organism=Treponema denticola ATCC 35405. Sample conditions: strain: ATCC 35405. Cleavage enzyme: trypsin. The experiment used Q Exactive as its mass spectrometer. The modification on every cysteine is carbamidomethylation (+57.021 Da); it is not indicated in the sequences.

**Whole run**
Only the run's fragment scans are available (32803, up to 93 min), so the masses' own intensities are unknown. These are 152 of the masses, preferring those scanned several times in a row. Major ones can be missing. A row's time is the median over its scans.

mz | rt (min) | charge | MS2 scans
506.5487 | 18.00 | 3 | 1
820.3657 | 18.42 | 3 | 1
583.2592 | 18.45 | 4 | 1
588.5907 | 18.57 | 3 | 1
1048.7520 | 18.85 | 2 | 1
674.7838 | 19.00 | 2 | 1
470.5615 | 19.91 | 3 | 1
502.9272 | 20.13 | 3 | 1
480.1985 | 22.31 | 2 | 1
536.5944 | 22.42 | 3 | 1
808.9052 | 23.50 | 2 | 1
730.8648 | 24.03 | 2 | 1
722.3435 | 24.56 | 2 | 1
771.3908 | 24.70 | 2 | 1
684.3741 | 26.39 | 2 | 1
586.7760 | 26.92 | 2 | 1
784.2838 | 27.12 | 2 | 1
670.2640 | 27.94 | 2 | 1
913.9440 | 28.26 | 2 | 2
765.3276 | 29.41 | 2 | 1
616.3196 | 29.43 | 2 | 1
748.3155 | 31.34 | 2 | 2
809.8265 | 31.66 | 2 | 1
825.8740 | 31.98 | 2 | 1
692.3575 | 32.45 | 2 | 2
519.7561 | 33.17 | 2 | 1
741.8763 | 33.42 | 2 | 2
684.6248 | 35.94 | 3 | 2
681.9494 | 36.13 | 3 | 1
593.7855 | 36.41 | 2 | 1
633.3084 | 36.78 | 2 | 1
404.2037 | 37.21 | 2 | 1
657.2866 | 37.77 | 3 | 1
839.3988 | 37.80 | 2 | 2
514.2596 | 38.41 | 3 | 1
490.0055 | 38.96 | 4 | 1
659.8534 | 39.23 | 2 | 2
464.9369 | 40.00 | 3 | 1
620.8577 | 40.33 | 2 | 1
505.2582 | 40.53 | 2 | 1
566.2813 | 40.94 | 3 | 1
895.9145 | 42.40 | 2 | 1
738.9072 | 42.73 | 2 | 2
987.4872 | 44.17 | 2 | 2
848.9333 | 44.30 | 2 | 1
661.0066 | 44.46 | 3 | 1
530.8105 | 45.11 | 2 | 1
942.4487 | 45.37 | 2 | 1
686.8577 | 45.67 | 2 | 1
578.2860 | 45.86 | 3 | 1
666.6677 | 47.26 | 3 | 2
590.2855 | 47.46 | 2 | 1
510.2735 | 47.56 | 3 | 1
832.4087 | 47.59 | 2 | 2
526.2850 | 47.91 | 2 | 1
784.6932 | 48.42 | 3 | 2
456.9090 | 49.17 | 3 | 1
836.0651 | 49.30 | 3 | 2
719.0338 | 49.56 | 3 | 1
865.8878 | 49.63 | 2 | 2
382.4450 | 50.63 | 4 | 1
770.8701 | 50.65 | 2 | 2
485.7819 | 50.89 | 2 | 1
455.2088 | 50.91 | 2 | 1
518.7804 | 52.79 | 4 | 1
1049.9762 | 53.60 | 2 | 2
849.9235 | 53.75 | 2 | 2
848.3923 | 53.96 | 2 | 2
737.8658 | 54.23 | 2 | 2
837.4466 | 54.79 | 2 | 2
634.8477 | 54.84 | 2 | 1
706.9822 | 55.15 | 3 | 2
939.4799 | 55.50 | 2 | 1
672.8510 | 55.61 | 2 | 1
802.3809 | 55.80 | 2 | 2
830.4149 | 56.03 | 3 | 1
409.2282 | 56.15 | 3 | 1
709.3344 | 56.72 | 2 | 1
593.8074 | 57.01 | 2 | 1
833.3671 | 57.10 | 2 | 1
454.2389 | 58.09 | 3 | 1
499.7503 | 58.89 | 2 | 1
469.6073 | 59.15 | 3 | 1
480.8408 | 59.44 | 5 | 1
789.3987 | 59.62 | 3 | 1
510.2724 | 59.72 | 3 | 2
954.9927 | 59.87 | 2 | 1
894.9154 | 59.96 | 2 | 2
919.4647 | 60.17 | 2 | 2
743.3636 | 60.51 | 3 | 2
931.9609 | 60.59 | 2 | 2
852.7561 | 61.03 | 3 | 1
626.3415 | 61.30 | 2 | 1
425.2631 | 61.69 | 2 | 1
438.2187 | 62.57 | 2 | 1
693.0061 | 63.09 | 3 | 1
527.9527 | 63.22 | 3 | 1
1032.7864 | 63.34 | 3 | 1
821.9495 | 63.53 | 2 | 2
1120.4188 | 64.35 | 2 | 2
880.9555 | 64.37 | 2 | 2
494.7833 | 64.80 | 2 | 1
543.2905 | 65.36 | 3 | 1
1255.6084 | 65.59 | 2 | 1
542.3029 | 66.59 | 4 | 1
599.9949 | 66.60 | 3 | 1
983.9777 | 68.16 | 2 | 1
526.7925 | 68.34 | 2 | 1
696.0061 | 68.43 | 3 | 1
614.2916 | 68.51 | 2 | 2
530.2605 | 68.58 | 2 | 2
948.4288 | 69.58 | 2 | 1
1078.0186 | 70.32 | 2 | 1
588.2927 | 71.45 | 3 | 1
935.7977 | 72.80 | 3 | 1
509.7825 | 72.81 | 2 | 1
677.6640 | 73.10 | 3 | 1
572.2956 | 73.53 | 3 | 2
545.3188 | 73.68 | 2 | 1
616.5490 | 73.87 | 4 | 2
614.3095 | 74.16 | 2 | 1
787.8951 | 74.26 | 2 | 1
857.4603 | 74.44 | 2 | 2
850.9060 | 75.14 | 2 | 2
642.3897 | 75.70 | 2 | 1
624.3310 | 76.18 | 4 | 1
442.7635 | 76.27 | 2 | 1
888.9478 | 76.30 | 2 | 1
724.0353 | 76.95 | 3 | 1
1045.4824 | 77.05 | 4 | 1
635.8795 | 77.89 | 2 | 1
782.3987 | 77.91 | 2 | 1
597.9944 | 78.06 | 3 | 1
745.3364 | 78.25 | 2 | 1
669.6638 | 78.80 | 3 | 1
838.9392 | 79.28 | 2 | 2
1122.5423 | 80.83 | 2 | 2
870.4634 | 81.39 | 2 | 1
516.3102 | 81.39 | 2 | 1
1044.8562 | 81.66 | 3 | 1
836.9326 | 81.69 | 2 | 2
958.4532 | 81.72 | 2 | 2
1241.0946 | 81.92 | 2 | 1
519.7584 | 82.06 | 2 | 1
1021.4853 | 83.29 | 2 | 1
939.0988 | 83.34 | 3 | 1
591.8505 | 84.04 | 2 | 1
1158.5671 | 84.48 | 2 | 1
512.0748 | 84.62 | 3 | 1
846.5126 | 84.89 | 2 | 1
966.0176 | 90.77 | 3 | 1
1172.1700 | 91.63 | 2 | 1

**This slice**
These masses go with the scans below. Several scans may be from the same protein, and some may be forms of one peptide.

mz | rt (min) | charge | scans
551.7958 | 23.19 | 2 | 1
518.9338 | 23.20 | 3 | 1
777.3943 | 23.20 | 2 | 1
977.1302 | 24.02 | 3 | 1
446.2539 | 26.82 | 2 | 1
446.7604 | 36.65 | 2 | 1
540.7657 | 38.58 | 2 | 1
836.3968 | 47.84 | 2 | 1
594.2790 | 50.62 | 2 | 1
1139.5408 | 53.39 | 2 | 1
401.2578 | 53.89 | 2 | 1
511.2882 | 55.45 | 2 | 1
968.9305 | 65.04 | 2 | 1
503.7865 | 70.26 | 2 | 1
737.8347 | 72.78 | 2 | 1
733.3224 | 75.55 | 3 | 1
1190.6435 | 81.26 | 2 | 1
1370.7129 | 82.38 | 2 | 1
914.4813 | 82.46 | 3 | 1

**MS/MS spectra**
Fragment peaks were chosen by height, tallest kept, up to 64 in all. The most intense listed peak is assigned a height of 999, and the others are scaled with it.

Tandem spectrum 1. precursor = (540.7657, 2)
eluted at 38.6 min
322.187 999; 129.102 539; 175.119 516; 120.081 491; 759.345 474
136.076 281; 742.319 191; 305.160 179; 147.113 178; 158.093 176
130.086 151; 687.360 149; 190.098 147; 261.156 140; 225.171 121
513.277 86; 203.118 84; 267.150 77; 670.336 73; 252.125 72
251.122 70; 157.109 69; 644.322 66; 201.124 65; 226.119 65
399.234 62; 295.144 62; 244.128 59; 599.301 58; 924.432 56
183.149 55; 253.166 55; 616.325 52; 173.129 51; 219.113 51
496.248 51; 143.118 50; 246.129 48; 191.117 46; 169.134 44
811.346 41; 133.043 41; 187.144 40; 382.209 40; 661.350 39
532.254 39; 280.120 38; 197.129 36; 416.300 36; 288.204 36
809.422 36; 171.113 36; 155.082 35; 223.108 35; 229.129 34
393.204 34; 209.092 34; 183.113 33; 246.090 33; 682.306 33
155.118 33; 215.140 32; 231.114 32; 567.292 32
Candidate: RLENMDFR
Posterior probability: 99%
Runners-up: none found
Protein: Lipoprotein, putative (TDE_2185, Q73KN2)
Ions assigned: 120.081 [immonium F], 157.109 [y1-H2O], 158.093 [y1-NH3], 175.119 [y1], 246.090 [int. NM], 253.166 [b2-NH3], 305.160 [y2-NH3], 322.187 [y2], 382.209 [b3-NH3], 399.234 [b3], 496.248 [b4-NH3], 513.277 [b4], 532.254 [precursor-NH3^2], 616.325 [a5], 644.322 [b5], 682.306 [y5], 742.319 [b6-NH3], 759.345 [b6], 811.346 [y6], 924.432 [y7]

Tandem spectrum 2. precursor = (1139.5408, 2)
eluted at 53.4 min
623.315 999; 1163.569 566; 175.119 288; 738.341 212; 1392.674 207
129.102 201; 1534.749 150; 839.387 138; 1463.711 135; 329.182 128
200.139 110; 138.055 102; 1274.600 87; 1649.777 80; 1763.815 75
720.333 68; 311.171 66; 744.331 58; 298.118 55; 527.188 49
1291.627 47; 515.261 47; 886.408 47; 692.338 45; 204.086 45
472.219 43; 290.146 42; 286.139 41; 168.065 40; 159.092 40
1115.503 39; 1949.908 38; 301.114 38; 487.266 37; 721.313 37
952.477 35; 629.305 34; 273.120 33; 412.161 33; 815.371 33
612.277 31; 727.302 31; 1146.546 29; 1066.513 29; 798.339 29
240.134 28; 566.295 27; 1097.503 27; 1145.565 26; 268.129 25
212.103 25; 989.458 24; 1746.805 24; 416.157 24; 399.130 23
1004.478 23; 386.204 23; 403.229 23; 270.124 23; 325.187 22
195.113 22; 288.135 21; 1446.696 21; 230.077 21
Candidate: no peptide assigned
Seems to contain ions of: AKEWNDAATQPNITNGYIDR (2+, m/z 1139.05): 175.119 [y1], 200.139 [b2], 290.146 [y2], 329.182 [b3], 403.229 [y3], 515.261 [b4], 566.295 [y4], 623.315 [y5], 629.305 [b5], 744.331 [b6], 815.371 [b7], 886.408 [b8]

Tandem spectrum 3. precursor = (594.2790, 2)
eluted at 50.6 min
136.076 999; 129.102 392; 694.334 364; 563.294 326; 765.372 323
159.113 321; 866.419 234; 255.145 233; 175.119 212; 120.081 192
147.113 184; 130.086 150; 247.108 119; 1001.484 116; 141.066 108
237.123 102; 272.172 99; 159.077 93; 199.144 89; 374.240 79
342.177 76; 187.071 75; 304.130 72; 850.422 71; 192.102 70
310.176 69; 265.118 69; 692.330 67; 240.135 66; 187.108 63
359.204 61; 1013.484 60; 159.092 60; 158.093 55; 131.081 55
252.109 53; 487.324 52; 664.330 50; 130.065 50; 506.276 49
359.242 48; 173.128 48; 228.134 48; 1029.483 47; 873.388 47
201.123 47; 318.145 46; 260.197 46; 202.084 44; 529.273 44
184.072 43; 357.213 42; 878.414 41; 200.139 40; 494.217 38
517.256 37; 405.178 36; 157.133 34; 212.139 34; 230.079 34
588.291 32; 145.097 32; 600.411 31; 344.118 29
Candidate: GTYTAMGFSPR
Posterior probability: 99%
Runners-up: none found
Protein: Lipoprotein, putative (TDE_2185, Q73KN2)
Ions assigned: 120.081 [immonium F], 131.081 [a2], 136.076 [immonium Y], 141.066 [b2-H2O], 158.093 [y1-NH3], 159.077 [b2], 175.119 [y1], 237.123 [int. TY-CO], 247.108 [int. TY-H2O], 255.145 [y2-NH3], 265.118 [int. TY], 272.172 [y2], 304.130 [b3-H2O], 342.177 [y3-NH3], 359.204 [y3], 405.178 [b4-H2O], 506.276 [y4], 563.294 [y5], 694.334 [y6], 765.372 [y7], 866.419 [y8], 1029.483 [y9]

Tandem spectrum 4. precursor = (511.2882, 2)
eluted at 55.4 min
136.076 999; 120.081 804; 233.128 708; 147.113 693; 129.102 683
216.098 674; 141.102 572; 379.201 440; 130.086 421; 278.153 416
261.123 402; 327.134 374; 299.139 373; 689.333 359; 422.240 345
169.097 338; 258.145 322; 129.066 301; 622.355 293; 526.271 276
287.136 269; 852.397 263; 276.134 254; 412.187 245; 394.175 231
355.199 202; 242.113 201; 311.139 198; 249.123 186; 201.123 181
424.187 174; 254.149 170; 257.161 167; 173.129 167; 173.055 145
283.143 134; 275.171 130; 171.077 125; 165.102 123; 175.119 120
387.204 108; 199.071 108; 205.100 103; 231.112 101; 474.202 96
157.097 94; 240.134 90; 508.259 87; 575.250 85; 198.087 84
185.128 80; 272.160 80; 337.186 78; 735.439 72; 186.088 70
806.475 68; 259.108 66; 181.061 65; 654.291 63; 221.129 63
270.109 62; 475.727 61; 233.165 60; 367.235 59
Candidate: TNAISIFQK
Posterior probability: 99%
Runners-up: none found
Protein: GerMN domain-containing protein (TDE_2081, Q73KY6)
Ions assigned: 120.081 [immonium F], 129.102 [y1-H2O], 130.086 [y1-NH3], 147.113 [y1], 198.087 [b2-H2O], 199.071 [b2-NH3], 216.098 [b2], 254.149 [int. AIS-H2O], 257.161 [y2-H2O], 258.145 [y2-NH3], 270.109 [b3-NH3], 272.160 [int. AIS], 275.171 [y2], 287.136 [b3], 422.240 [y3], 622.355 [y5], 735.439 [y6], 806.475 [y7]

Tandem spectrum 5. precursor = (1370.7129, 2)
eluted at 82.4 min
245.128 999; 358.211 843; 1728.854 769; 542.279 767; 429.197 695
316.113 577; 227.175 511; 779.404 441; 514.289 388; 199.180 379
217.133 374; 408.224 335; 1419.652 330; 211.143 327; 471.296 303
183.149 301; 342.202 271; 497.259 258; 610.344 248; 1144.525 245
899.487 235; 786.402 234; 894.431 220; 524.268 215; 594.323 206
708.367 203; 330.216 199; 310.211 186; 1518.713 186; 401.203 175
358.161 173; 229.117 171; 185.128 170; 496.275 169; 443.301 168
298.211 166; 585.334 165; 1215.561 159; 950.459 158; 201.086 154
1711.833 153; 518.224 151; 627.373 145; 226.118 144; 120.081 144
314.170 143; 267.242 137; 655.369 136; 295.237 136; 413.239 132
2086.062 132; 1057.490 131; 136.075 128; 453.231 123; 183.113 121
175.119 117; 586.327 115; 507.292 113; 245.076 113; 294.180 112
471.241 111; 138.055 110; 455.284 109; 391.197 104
Candidate: ILAEDLPFIPIVGFASYDANSVNFK
Posterior probability: 99%
Runners-up: none found
Protein: Oligopeptide/dipeptide ABC transporter, periplasmic peptide-binding protein (TDE_0398, Q73QP5)
Ions assigned: 120.081 [immonium F], 136.075 [immonium Y], 183.149 [int. LP-CO], 185.128 [int. LA], 199.180 [a2], 201.086 [int. AE], 211.143 [int. LP], 217.133 [int. PF-CO], 227.175 [b2], 229.117 [int. DL], 245.076 [int. ED], 245.128 [int. PF], 294.180 [y2], 298.211 [b3], 310.211 [int. PIV], 314.170 [int. LAE], 316.113 [int. AED], 358.161 [int. EDL], 358.211 [int. LPF], 391.197 [y3-NH3], 408.224 [y3], 429.197 [int. LAED], 471.296 [int. LPFI], 507.292 [y4], 514.289 [a5], 524.268 [b5-H2O], 542.279 [b5], 585.334 [int. PIVGFA], 594.323 [y5], 627.373 [a6], 655.369 [b6], 708.367 [y6], 779.404 [y7], 894.431 [y8], 899.487 [b8], 1057.490 [y9], 1144.525 [y10], 1215.561 [y11], 1419.652 [y13], 1518.713 [y14], 1711.833 [y16-NH3], 1728.854 [y16], 2086.062 [y19]

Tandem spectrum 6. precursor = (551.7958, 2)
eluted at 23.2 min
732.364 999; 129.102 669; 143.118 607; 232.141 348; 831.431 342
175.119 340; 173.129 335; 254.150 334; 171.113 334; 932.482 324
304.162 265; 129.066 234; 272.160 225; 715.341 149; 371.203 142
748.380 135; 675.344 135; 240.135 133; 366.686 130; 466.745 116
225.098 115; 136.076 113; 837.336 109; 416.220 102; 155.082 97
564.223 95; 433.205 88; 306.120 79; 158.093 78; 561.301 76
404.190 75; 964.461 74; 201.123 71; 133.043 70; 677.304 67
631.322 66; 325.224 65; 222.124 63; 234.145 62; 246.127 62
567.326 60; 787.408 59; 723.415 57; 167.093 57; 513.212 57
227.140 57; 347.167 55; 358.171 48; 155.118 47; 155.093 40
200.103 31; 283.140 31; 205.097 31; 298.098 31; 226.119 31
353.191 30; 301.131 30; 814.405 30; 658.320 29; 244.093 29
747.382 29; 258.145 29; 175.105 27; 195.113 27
Candidate: GLTVGNKEER
Posterior probability: 99%
Runners-up: none found
Protein: Oligopeptide/dipeptide ABC transporter, periplasmic peptide-binding protein (TDE_0398, Q73QP5)
Ions assigned: 143.118 [a2], 158.093 [y1-NH3], 171.113 [b2], 173.129 [int. TV-CO], 175.119 [y1], 201.123 [int. TV], 240.135 [int. KE-H2O], 254.150 [b3-H2O], 258.145 [int. KE], 272.160 [b3], 304.162 [y2], 358.171 [y6-NH3^2], 366.686 [y6^2], 416.220 [y7^2], 433.205 [y3], 466.745 [y8^2], 561.301 [y4], 658.320 [y5-NH3], 675.344 [y5], 715.341 [y6-NH3], 732.364 [y6], 814.405 [y7-NH3], 831.431 [y7], 932.482 [y8]

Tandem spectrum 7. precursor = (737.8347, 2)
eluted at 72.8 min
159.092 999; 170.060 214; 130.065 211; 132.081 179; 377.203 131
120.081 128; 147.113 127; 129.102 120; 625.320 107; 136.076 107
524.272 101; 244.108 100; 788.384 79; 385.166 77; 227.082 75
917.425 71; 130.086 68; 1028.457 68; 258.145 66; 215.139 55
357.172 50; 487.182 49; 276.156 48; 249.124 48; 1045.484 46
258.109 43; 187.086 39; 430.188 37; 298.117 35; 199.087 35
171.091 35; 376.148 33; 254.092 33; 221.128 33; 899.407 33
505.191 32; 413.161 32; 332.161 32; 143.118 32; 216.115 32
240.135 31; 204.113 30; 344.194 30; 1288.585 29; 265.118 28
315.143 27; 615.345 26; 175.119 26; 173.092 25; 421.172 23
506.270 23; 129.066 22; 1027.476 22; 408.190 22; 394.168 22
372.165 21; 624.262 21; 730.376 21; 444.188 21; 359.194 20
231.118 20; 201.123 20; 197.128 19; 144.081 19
Candidate: WGWQEYTFTEK
Posterior probability: 99%
Runners-up: none found
Protein: Oligopeptide/dipeptide ABC transporter, periplasmic peptide-binding protein (TDE_0398, Q73QP5)
Ions assigned: 120.081 [immonium F], 129.102 [y1-H2O], 130.086 [y1-NH3], 136.076 [immonium Y], 147.113 [y1], 159.092 [immonium W], 216.115 [a2], 221.128 [int. TF-CO], 244.108 [b2], 249.124 [int. TF], 258.109 [int. QE], 258.145 [y2-H2O], 265.118 [int. YT], 276.156 [y2], 315.143 [int. WQ], 359.194 [y3-H2O], 372.165 [int. GWQ], 377.203 [y3], 421.172 [int. QEY], 430.188 [b3], 444.188 [int. WQE], 524.272 [y4], 625.320 [y5], 788.384 [y6], 899.407 [y7-H2O], 917.425 [y7], 1027.476 [y8-H2O], 1028.457 [y8-NH3], 1045.484 [y8], 1288.585 [y10]

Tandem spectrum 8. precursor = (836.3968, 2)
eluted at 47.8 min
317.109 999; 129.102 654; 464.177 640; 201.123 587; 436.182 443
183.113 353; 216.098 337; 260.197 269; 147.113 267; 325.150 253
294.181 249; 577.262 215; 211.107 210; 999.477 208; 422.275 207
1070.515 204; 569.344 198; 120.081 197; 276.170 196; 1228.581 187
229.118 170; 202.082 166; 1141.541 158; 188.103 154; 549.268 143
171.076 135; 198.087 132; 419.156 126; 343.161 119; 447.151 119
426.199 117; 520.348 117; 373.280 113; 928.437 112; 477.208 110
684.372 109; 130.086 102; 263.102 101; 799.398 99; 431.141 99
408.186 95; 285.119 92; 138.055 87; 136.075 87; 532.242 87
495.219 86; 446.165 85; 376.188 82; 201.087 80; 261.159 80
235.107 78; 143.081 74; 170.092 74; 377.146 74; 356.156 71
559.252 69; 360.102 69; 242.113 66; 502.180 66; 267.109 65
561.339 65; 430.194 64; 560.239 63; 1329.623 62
Candidate: EVNTSAAAEDDFKFK
Posterior probability: 99%
Runners-up: none found
Protein: Lipoprotein, putative (TDE_2185, Q73KN2)
Ions assigned: 120.081 [immonium F], 129.102 [y1-H2O], 130.086 [y1-NH3], 147.113 [y1], 201.123 [a2], 211.107 [b2-H2O], 229.118 [b2], 276.170 [y2-H2O], 294.181 [y2], 325.150 [b3-H2O], 343.161 [b3], 360.102 [int. EDD], 422.275 [y3], 426.199 [b4-H2O], 431.141 [int. AEDD], 569.344 [y4], 684.372 [y5], 799.398 [y6], 928.437 [y7], 999.477 [y8], 1070.515 [y9], 1141.541 [y10], 1228.581 [y11], 1329.623 [y12]

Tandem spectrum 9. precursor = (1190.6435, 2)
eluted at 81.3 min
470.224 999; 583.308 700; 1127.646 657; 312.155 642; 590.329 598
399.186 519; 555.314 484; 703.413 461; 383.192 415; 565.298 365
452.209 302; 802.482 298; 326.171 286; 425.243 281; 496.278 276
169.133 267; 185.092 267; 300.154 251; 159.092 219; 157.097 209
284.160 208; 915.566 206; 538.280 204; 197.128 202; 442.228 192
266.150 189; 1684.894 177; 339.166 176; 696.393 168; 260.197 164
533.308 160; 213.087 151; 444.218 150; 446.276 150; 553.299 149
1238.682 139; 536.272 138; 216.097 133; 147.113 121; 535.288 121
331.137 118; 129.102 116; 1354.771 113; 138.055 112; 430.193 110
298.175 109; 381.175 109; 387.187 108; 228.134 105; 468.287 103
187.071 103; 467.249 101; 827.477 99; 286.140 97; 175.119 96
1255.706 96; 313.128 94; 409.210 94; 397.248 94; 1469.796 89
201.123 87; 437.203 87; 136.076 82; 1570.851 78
Candidate: SPVDALINTDVQPDIVIGSWLK
Posterior probability: 99%
Runners-up: none found
Protein: Lipoprotein, putative (TDE_2185, Q73KN2)
Ions assigned: 129.102 [y1-H2O], 147.113 [y1], 157.097 [a2], 159.092 [immonium W], 169.133 [int. PV-CO], 185.092 [b2], 187.071 [int. DA], 197.128 [int. PV], 213.087 [int. PD], 216.097 [int. NT], 228.134 [int. IN], 260.197 [y2], 266.150 [b3-H2O], 284.160 [b3], 286.140 [int. VDA], 300.154 [int. DAL], 312.155 [int. PVD], 326.171 [int. PDI], 381.175 [b4-H2O], 383.192 [int. PVDA], 399.186 [b4], 430.193 [int. NTDV], 442.228 [a5], 446.276 [y3], 452.209 [b5-H2O], 470.224 [b5], 496.278 [int. PVDAL], 533.308 [y4], 555.314 [a6], 565.298 [b6-H2O], 583.308 [b6], 590.329 [y5], 696.393 [b7], 703.413 [y6], 802.482 [y7], 915.566 [y8], 1127.646 [y10], 1238.682 [y11-NH3], 1255.706 [y11], 1354.771 [y12], 1469.796 [y13], 1570.851 [y14], 1684.894 [y15]

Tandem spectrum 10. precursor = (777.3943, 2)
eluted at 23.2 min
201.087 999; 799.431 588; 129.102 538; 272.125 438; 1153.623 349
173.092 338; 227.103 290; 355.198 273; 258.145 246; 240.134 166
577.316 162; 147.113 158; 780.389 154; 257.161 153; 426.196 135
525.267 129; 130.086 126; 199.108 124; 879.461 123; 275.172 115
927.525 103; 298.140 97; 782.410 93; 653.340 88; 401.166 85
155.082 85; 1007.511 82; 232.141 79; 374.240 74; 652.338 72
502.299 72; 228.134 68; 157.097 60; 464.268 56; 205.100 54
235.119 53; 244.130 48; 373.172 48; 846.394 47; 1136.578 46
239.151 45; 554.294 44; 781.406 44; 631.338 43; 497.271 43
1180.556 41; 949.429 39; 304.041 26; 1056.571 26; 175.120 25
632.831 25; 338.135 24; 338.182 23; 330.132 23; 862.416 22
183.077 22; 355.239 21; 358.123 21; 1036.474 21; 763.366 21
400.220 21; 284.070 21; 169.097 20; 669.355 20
Candidate: AEAEPEKPAEQVQK
Posterior probability: 99%
Runners-up: none found
Protein: GerMN domain-containing protein (TDE_2081, Q73KY6)
Ions assigned: 129.102 [y1-H2O], 130.086 [y1-NH3], 147.113 [y1], 169.097 [int. PA], 173.092 [a2], 183.077 [b2-H2O], 199.108 [int. EP-CO], 201.087 [b2], 227.103 [int. EP], 228.134 [int. QV], 244.130 [a3], 257.161 [y2-H2O], 258.145 [y2-NH3], 272.125 [b3], 275.172 [y2], 298.140 [int. AEP], 330.132 [int. EAE], 355.198 [int. PEK], 373.172 [a4], 374.240 [y3], 400.220 [y7^2], 401.166 [b4], 426.196 [int. PAEQ], 464.268 [y8^2], 502.299 [y4], 525.267 [int. PAEQV], 577.316 [y10^2], 631.338 [y5], 632.831 [y11-H2O^2], 782.410 [y7-NH3], 799.431 [y7], 927.525 [y8], 1056.571 [y9], 1153.623 [y10], 1180.556 [b11]

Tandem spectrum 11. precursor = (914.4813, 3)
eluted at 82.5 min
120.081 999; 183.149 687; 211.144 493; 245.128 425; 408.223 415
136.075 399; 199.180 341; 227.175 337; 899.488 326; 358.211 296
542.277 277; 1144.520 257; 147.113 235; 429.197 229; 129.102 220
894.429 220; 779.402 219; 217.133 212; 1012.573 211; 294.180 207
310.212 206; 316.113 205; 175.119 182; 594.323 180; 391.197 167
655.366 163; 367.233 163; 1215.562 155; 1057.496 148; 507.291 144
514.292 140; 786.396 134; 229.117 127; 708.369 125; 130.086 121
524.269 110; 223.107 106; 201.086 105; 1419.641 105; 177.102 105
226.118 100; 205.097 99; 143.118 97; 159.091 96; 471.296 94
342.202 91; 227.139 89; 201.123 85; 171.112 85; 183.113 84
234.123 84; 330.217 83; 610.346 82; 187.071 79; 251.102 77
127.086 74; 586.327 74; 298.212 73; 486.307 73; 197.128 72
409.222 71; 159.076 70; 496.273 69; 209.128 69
Candidate: ILAEDLPFIPIVGFASYDANSVNFK at M+1
Posterior probability: 99%
Runners-up: none found
Protein: Oligopeptide/dipeptide ABC transporter, periplasmic peptide-binding protein (TDE_0398, Q73QP5)
Ions assigned: 120.081 [immonium F], 129.102 [y1-H2O], 130.086 [y1-NH3], 136.075 [immonium Y], 147.113 [y1], 159.076 [int. AS], 177.102 [int. GF-CO], 183.149 [int. LP-CO], 187.071 [int. DA], 199.180 [a2], 201.086 [int. AE], 201.123 [int. DL-CO], 205.097 [int. GF], 211.144 [int. LP], 217.133 [int. PF-CO], 223.107 [int. SY-CO], 227.175 [b2], 229.117 [int. DL], 245.128 [int. PF], 251.102 [int. SY], 294.180 [y2], 298.212 [b3], 310.212 [int. PIV], 316.113 [int. AED], 358.211 [int. LPF], 367.233 [int. PIVG], 391.197 [y3-NH3], 408.223 [y3], 429.197 [int. LAED], 471.296 [int. LPFI], 507.291 [y4], 524.269 [b5-H2O], 542.277 [b5], 594.323 [y5], 655.366 [b6], 708.369 [y6], 779.402 [y7], 894.429 [y8], 899.488 [b8], 1012.573 [b9], 1057.496 [y9], 1144.520 [y10], 1215.562 [y11], 1419.641 [y13]

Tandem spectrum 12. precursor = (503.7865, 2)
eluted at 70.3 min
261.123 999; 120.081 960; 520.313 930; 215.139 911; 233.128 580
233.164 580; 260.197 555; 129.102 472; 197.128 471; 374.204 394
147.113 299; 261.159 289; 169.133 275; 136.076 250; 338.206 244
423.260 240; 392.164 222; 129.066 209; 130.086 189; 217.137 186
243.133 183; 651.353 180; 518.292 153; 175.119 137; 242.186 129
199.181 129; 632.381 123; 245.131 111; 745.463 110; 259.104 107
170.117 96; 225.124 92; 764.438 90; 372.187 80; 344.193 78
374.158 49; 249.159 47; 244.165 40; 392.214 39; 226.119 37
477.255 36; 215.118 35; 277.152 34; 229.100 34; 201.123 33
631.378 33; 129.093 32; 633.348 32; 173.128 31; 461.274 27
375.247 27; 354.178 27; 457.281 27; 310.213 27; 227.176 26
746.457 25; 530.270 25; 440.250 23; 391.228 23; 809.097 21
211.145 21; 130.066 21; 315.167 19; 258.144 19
Candidate: EILMPYLK
Posterior probability: 99%
Runners-up: none found
Protein: Lipoprotein, putative (TDE_2185, Q73KN2)
Ions assigned: 129.102 [y1-H2O], 130.086 [y1-NH3], 136.076 [immonium Y], 147.113 [y1], 215.139 [a2], 225.124 [b2-H2O], 242.186 [y2-H2O], 243.133 [b2], 260.197 [y2], 338.206 [b3-H2O], 392.164 [int. MPY], 423.260 [y3], 520.313 [y4], 651.353 [y5], 764.438 [y6]

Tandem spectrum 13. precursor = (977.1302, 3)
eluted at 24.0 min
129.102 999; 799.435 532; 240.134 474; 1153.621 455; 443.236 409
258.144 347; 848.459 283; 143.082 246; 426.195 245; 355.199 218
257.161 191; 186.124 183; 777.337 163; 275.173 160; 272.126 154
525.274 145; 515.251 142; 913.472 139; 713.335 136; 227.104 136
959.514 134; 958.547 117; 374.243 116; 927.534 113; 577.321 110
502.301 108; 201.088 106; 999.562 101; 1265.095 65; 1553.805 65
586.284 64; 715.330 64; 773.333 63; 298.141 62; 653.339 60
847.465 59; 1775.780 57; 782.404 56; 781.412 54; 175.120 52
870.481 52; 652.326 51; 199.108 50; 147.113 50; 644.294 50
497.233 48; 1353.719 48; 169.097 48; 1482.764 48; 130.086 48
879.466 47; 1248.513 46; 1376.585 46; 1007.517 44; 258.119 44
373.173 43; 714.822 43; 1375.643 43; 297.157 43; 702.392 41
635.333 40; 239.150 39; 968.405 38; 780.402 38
Candidate: AAEKDEENSSEGKAEAEPEKPAEQVQK at M+1
Posterior probability: 99%
Runners-up: none found
Protein: GerMN domain-containing protein (TDE_2081, Q73KY6)
Ions assigned: 129.102 [y1-H2O], 130.086 [y1-NH3], 143.082 [b2], 147.113 [y1], 257.161 [y2-H2O], 258.144 [y2-NH3], 272.126 [b3], 275.173 [y2], 298.141 [int. AEP], 355.199 [int. PEK], 373.173 [int. EKD], 374.243 [y3], 497.233 [b5-H2O], 502.301 [y4], 515.251 [b5], 525.274 [int. PAEQV], 577.321 [y10^2], 644.294 [b6], 702.392 [y6], 714.822 [b14-H2O^2], 715.330 [b14-H2O^2 M+1], 773.333 [b7], 781.412 [y7-H2O], 782.404 [y7-NH3], 799.435 [y7], 927.534 [y8], 1153.621 [y10], 1265.095 [y23^2], 1353.719 [y12], 1482.764 [y13], 1553.805 [y14], 1775.780 [b17]

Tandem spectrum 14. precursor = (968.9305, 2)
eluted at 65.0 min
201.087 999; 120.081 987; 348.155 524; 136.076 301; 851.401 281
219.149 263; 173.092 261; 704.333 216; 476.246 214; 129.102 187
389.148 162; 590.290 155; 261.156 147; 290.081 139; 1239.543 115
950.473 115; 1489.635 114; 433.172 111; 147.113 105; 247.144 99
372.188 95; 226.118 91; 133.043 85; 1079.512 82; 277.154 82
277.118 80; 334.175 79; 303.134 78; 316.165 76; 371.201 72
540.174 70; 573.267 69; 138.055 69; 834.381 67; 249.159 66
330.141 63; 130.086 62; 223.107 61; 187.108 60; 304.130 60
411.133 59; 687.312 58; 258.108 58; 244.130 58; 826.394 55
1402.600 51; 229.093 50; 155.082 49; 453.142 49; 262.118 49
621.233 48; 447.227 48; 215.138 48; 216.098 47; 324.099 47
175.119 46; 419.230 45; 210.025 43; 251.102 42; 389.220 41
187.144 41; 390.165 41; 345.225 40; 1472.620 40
Candidate: AEFVSYCEVFNNSQNK at M+1
Posterior probability: 99%
Runners-up: none found
Protein: Lipoprotein, putative (TDE_2185, Q73KN2)
Ions assigned: 120.081 [immonium F], 129.102 [y1-H2O], 130.086 [y1-NH3], 133.043 [immonium C(cam)], 136.076 [immonium Y], 147.113 [y1], 173.092 [a2], 187.108 [int. VS], 201.087 [b2], 216.098 [int. SQ], 219.149 [int. FV-CO], 223.107 [int. SY-CO], 229.093 [int. NN], 244.130 [y2-NH3], 247.144 [int. FV], 251.102 [int. SY], 261.156 [y2], 262.118 [int. FN], 277.118 [int. EF], 290.081 [int. CE], 316.165 [int. FVS-H2O], 324.099 [int. YC], 330.141 [b3-H2O], 334.175 [int. FVS], 348.155 [b3], 371.201 [y3-H2O], 372.188 [y3-NH3], 389.148 [int. CEV], 411.133 [int. SYC], 419.230 [a4], 447.227 [b4], 453.142 [int. YCE], 476.246 [y4], 540.174 [int. SYCE], 573.267 [y5-NH3], 590.290 [y5], 687.312 [y6-NH3], 704.333 [y6], 834.381 [y7-NH3], 851.401 [y7], 950.473 [y8], 1079.512 [y9], 1239.543 [y10], 1402.600 [y11], 1472.620 [y12-NH3], 1489.635 [y12]

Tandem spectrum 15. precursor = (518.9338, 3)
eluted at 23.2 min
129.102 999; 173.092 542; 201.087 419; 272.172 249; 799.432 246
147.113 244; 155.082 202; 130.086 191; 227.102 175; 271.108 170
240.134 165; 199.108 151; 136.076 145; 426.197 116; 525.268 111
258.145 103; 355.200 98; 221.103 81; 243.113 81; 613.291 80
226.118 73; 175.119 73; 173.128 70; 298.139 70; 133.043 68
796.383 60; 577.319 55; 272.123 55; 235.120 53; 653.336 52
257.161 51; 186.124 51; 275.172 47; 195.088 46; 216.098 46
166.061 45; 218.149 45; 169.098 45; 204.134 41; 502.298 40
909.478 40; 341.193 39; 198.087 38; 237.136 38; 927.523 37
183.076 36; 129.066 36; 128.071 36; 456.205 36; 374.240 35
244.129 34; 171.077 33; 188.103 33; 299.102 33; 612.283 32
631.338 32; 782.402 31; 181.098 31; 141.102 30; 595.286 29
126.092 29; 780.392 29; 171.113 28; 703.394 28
Candidate: AEAEPEKPAEQVQK at M+1
Posterior probability: 99%
Runners-up: none found
Protein: GerMN domain-containing protein (TDE_2081, Q73KY6)
Ions assigned: 129.102 [y1-H2O], 130.086 [y1-NH3], 147.113 [y1], 173.092 [a2], 183.076 [b2-H2O], 201.087 [b2], 244.129 [a3], 257.161 [y2-H2O], 258.145 [y2-NH3], 272.123 [b3], 275.172 [y2], 298.139 [int. AEP], 355.200 [int. PEK], 374.240 [y3], 426.197 [int. PAEQ], 502.298 [y4], 525.268 [int. PAEQV], 577.319 [y10^2], 631.338 [y5], 782.402 [y7-NH3], 799.432 [y7], 927.523 [y8]

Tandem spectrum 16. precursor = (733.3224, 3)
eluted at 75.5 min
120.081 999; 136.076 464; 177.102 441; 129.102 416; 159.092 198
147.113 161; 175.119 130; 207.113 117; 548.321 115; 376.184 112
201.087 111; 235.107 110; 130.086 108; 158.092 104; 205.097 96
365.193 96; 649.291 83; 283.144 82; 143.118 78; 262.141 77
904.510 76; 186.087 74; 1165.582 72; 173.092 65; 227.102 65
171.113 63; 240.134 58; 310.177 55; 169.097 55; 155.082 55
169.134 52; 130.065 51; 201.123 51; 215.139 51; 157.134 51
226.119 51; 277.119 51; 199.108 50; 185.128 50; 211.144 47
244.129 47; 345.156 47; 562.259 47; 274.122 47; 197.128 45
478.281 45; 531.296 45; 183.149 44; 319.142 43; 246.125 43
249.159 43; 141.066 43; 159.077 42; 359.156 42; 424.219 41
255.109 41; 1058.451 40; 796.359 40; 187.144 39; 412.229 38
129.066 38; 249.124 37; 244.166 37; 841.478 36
Candidate: GFNASFEEEKDFFSWNDK at M+1
Posterior probability: 99%
Runners-up: none found
Protein: Lipoprotein, putative (TDE_2185, Q73KN2)
Ions assigned: 120.081 [immonium F], 129.102 [y1-H2O], 130.086 [y1-NH3], 141.066 [int. AS-H2O], 147.113 [y1], 158.092 [int. NA-CO], 159.077 [int. AS], 159.092 [immonium W], 177.102 [a2], 186.087 [int. NA], 205.097 [b2], 207.113 [int. SF-CO], 235.107 [int. SF], 244.129 [y2-H2O], 249.124 [int. FE-CO], 262.141 [y2], 277.119 [int. FE], 319.142 [b3], 359.156 [y3-NH3], 376.184 [y3], 562.259 [y4], 649.291 [y5], 796.359 [y6], 1058.451 [y8]

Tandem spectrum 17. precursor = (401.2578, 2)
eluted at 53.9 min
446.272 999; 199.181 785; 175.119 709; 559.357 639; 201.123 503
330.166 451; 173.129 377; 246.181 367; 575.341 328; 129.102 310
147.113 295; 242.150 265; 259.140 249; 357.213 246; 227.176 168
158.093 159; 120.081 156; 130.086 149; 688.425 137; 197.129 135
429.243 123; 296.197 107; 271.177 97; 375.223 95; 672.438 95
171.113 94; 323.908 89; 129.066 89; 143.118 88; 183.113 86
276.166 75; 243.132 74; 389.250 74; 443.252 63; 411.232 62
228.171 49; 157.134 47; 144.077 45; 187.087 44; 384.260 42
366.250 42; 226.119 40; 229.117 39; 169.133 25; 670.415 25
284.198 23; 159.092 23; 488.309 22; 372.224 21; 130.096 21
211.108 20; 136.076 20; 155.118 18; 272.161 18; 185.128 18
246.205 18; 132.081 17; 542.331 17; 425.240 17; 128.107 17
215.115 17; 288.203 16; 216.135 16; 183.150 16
Candidate: LLSIEVK
Posterior probability: 98%
Runners-up: none found
Protein: GerMN domain-containing protein (TDE_2081, Q73KY6)
Ions assigned: 129.102 [y1-H2O], 130.086 [y1-NH3], 147.113 [y1], 199.181 [a2], 227.176 [b2], 228.171 [y2-H2O], 246.181 [y2], 296.197 [b3-H2O], 330.166 [int. SIE], 357.213 [y3-H2O], 375.223 [y3], 443.252 [int. LSIE], 488.309 [y4], 575.341 [y5], 670.415 [y6-H2O], 688.425 [y6]

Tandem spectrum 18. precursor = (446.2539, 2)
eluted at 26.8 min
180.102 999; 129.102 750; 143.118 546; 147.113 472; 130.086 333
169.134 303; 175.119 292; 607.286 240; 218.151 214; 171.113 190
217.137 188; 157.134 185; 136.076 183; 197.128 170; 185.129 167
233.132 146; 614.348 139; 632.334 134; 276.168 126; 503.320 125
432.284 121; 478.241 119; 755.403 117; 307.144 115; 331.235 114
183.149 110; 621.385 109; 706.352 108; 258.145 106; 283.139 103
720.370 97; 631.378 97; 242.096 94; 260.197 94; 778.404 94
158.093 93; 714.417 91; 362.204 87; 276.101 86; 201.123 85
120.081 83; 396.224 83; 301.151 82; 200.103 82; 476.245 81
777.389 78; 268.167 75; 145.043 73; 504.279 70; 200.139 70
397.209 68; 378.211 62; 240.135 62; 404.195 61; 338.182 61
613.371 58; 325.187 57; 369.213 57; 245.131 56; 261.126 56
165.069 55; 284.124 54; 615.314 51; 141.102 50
Candidate: LM[+15.9949]QATLAK
Posterior probability: 99%
Runners-up: none found
Protein: Oligopeptide/dipeptide ABC transporter, periplasmic peptide-binding protein (TDE_0398, Q73QP5)
Ions assigned: 129.102 [y1-H2O], 130.086 [y1-NH3], 147.113 [y1], 197.128 [b2-CH4SO], 200.139 [y2-H2O], 201.123 [y2-NH3], 218.151 [y2], 233.132 [a2], 261.126 [b2], 283.139 [int. QAT-H2O], 301.151 [int. QAT], 325.187 [b3-CH4SO], 331.235 [y3], 396.224 [b4-CH4SO], 432.284 [y4], 503.320 [y5], 613.371 [y6-H2O], 614.348 [y6-NH3], 631.378 [y6], 714.417 [y7-CH4SO]

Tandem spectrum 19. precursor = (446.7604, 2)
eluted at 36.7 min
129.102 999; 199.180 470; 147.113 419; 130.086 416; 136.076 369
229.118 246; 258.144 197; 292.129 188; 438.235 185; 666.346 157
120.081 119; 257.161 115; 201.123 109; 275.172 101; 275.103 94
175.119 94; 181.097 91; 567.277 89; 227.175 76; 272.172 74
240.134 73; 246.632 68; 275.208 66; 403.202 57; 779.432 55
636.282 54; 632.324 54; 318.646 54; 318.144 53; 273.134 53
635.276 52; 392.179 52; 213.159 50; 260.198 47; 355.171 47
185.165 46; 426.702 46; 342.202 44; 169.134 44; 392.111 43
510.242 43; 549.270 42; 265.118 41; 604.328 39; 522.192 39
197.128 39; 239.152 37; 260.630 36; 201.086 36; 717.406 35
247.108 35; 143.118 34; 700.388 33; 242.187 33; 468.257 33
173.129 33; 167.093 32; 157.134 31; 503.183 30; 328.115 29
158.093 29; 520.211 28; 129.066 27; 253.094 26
Candidate: IIVEYQK
Posterior probability: 99%
Runners-up: none found
Protein: Lipoprotein, putative (TDE_2185, Q73KN2)
Ions assigned: 129.102 [y1-H2O], 130.086 [y1-NH3], 136.076 [immonium Y], 147.113 [y1], 199.180 [a2], 227.175 [b2], 257.161 [y2-H2O], 258.144 [y2-NH3], 275.172 [y2], 342.202 [int. IVE], 392.179 [int. VEY], 438.235 [y3], 549.270 [y4-H2O], 567.277 [y4], 666.346 [y5], 779.432 [y6]

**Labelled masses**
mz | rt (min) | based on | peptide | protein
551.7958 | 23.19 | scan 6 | GLTVGNKEER | Oligopeptide/dipeptide ABC transporter, periplasmic peptide-binding protein (Q73QP5)
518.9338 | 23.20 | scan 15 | AEAEPEKPAEQVQK at M+1 | GerMN domain-containing protein (Q73KY6)
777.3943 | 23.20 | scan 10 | AEAEPEKPAEQVQK | GerMN domain-containing protein (Q73KY6)
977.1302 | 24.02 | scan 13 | AAEKDEENSSEGKAEAEPEKPAEQVQK at M+1 | GerMN domain-containing protein (Q73KY6)
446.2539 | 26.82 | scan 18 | LM[+15.9949]QATLAK | Oligopeptide/dipeptide ABC transporter, periplasmic peptide-binding protein (Q73QP5)
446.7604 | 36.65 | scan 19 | IIVEYQK | Lipoprotein, putative (Q73KN2)
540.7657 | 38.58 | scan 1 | RLENMDFR | Lipoprotein, putative (Q73KN2)
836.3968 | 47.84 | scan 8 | EVNTSAAAEDDFKFK | Lipoprotein, putative (Q73KN2)
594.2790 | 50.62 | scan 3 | GTYTAMGFSPR | Lipoprotein, putative (Q73KN2)
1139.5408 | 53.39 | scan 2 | unknown | -
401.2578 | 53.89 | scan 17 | LLSIEVK | GerMN domain-containing protein (Q73KY6)
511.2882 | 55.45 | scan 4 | TNAISIFQK | GerMN domain-containing protein (Q73KY6)
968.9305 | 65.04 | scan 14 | AEFVSYCEVFNNSQNK at M+1 | Lipoprotein, putative (Q73KN2)
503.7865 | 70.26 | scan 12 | EILMPYLK | Lipoprotein, putative (Q73KN2)
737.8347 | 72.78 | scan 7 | WGWQEYTFTEK | Oligopeptide/dipeptide ABC transporter, periplasmic peptide-binding protein (Q73QP5)
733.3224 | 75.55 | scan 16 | GFNASFEEEKDFFSWNDK at M+1 | Lipoprotein, putative (Q73KN2)
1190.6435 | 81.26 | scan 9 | SPVDALINTDVQPDIVIGSWLK | Lipoprotein, putative (Q73KN2)
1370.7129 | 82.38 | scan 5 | ILAEDLPFIPIVGFASYDANSVNFK | Oligopeptide/dipeptide ABC transporter, periplasmic peptide-binding protein (Q73QP5)
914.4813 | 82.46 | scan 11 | ILAEDLPFIPIVGFASYDANSVNFK at M+1 | Oligopeptide/dipeptide ABC transporter, periplasmic peptide-binding protein (Q73QP5)

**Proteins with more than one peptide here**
- Scans 1, 3, 8, 9, 12, 14, 16 and 19: 8 peptides of Lipoprotein, putative (TDE_2185, Q73KN2). These scans cover residues 34-49, 52-80, 165-175, 187-204, 219-233, 265-272 and 381-388 of its 414 residues.
- Scans 4, 10, 13, 15 and 17: 4 peptides of GerMN domain-containing protein (TDE_2081, Q73KY6). These scans cover residues 38-46, 71-97 and 228-234 of its 306 residues.
- Scans 5, 6, 7, 11 and 18: 4 peptides of Oligopeptide/dipeptide ABC transporter, periplasmic peptide-binding protein (TDE_0398, Q73QP5). These scans cover residues 387-394, 462-471, 481-505 and 515-525 of its 527 residues.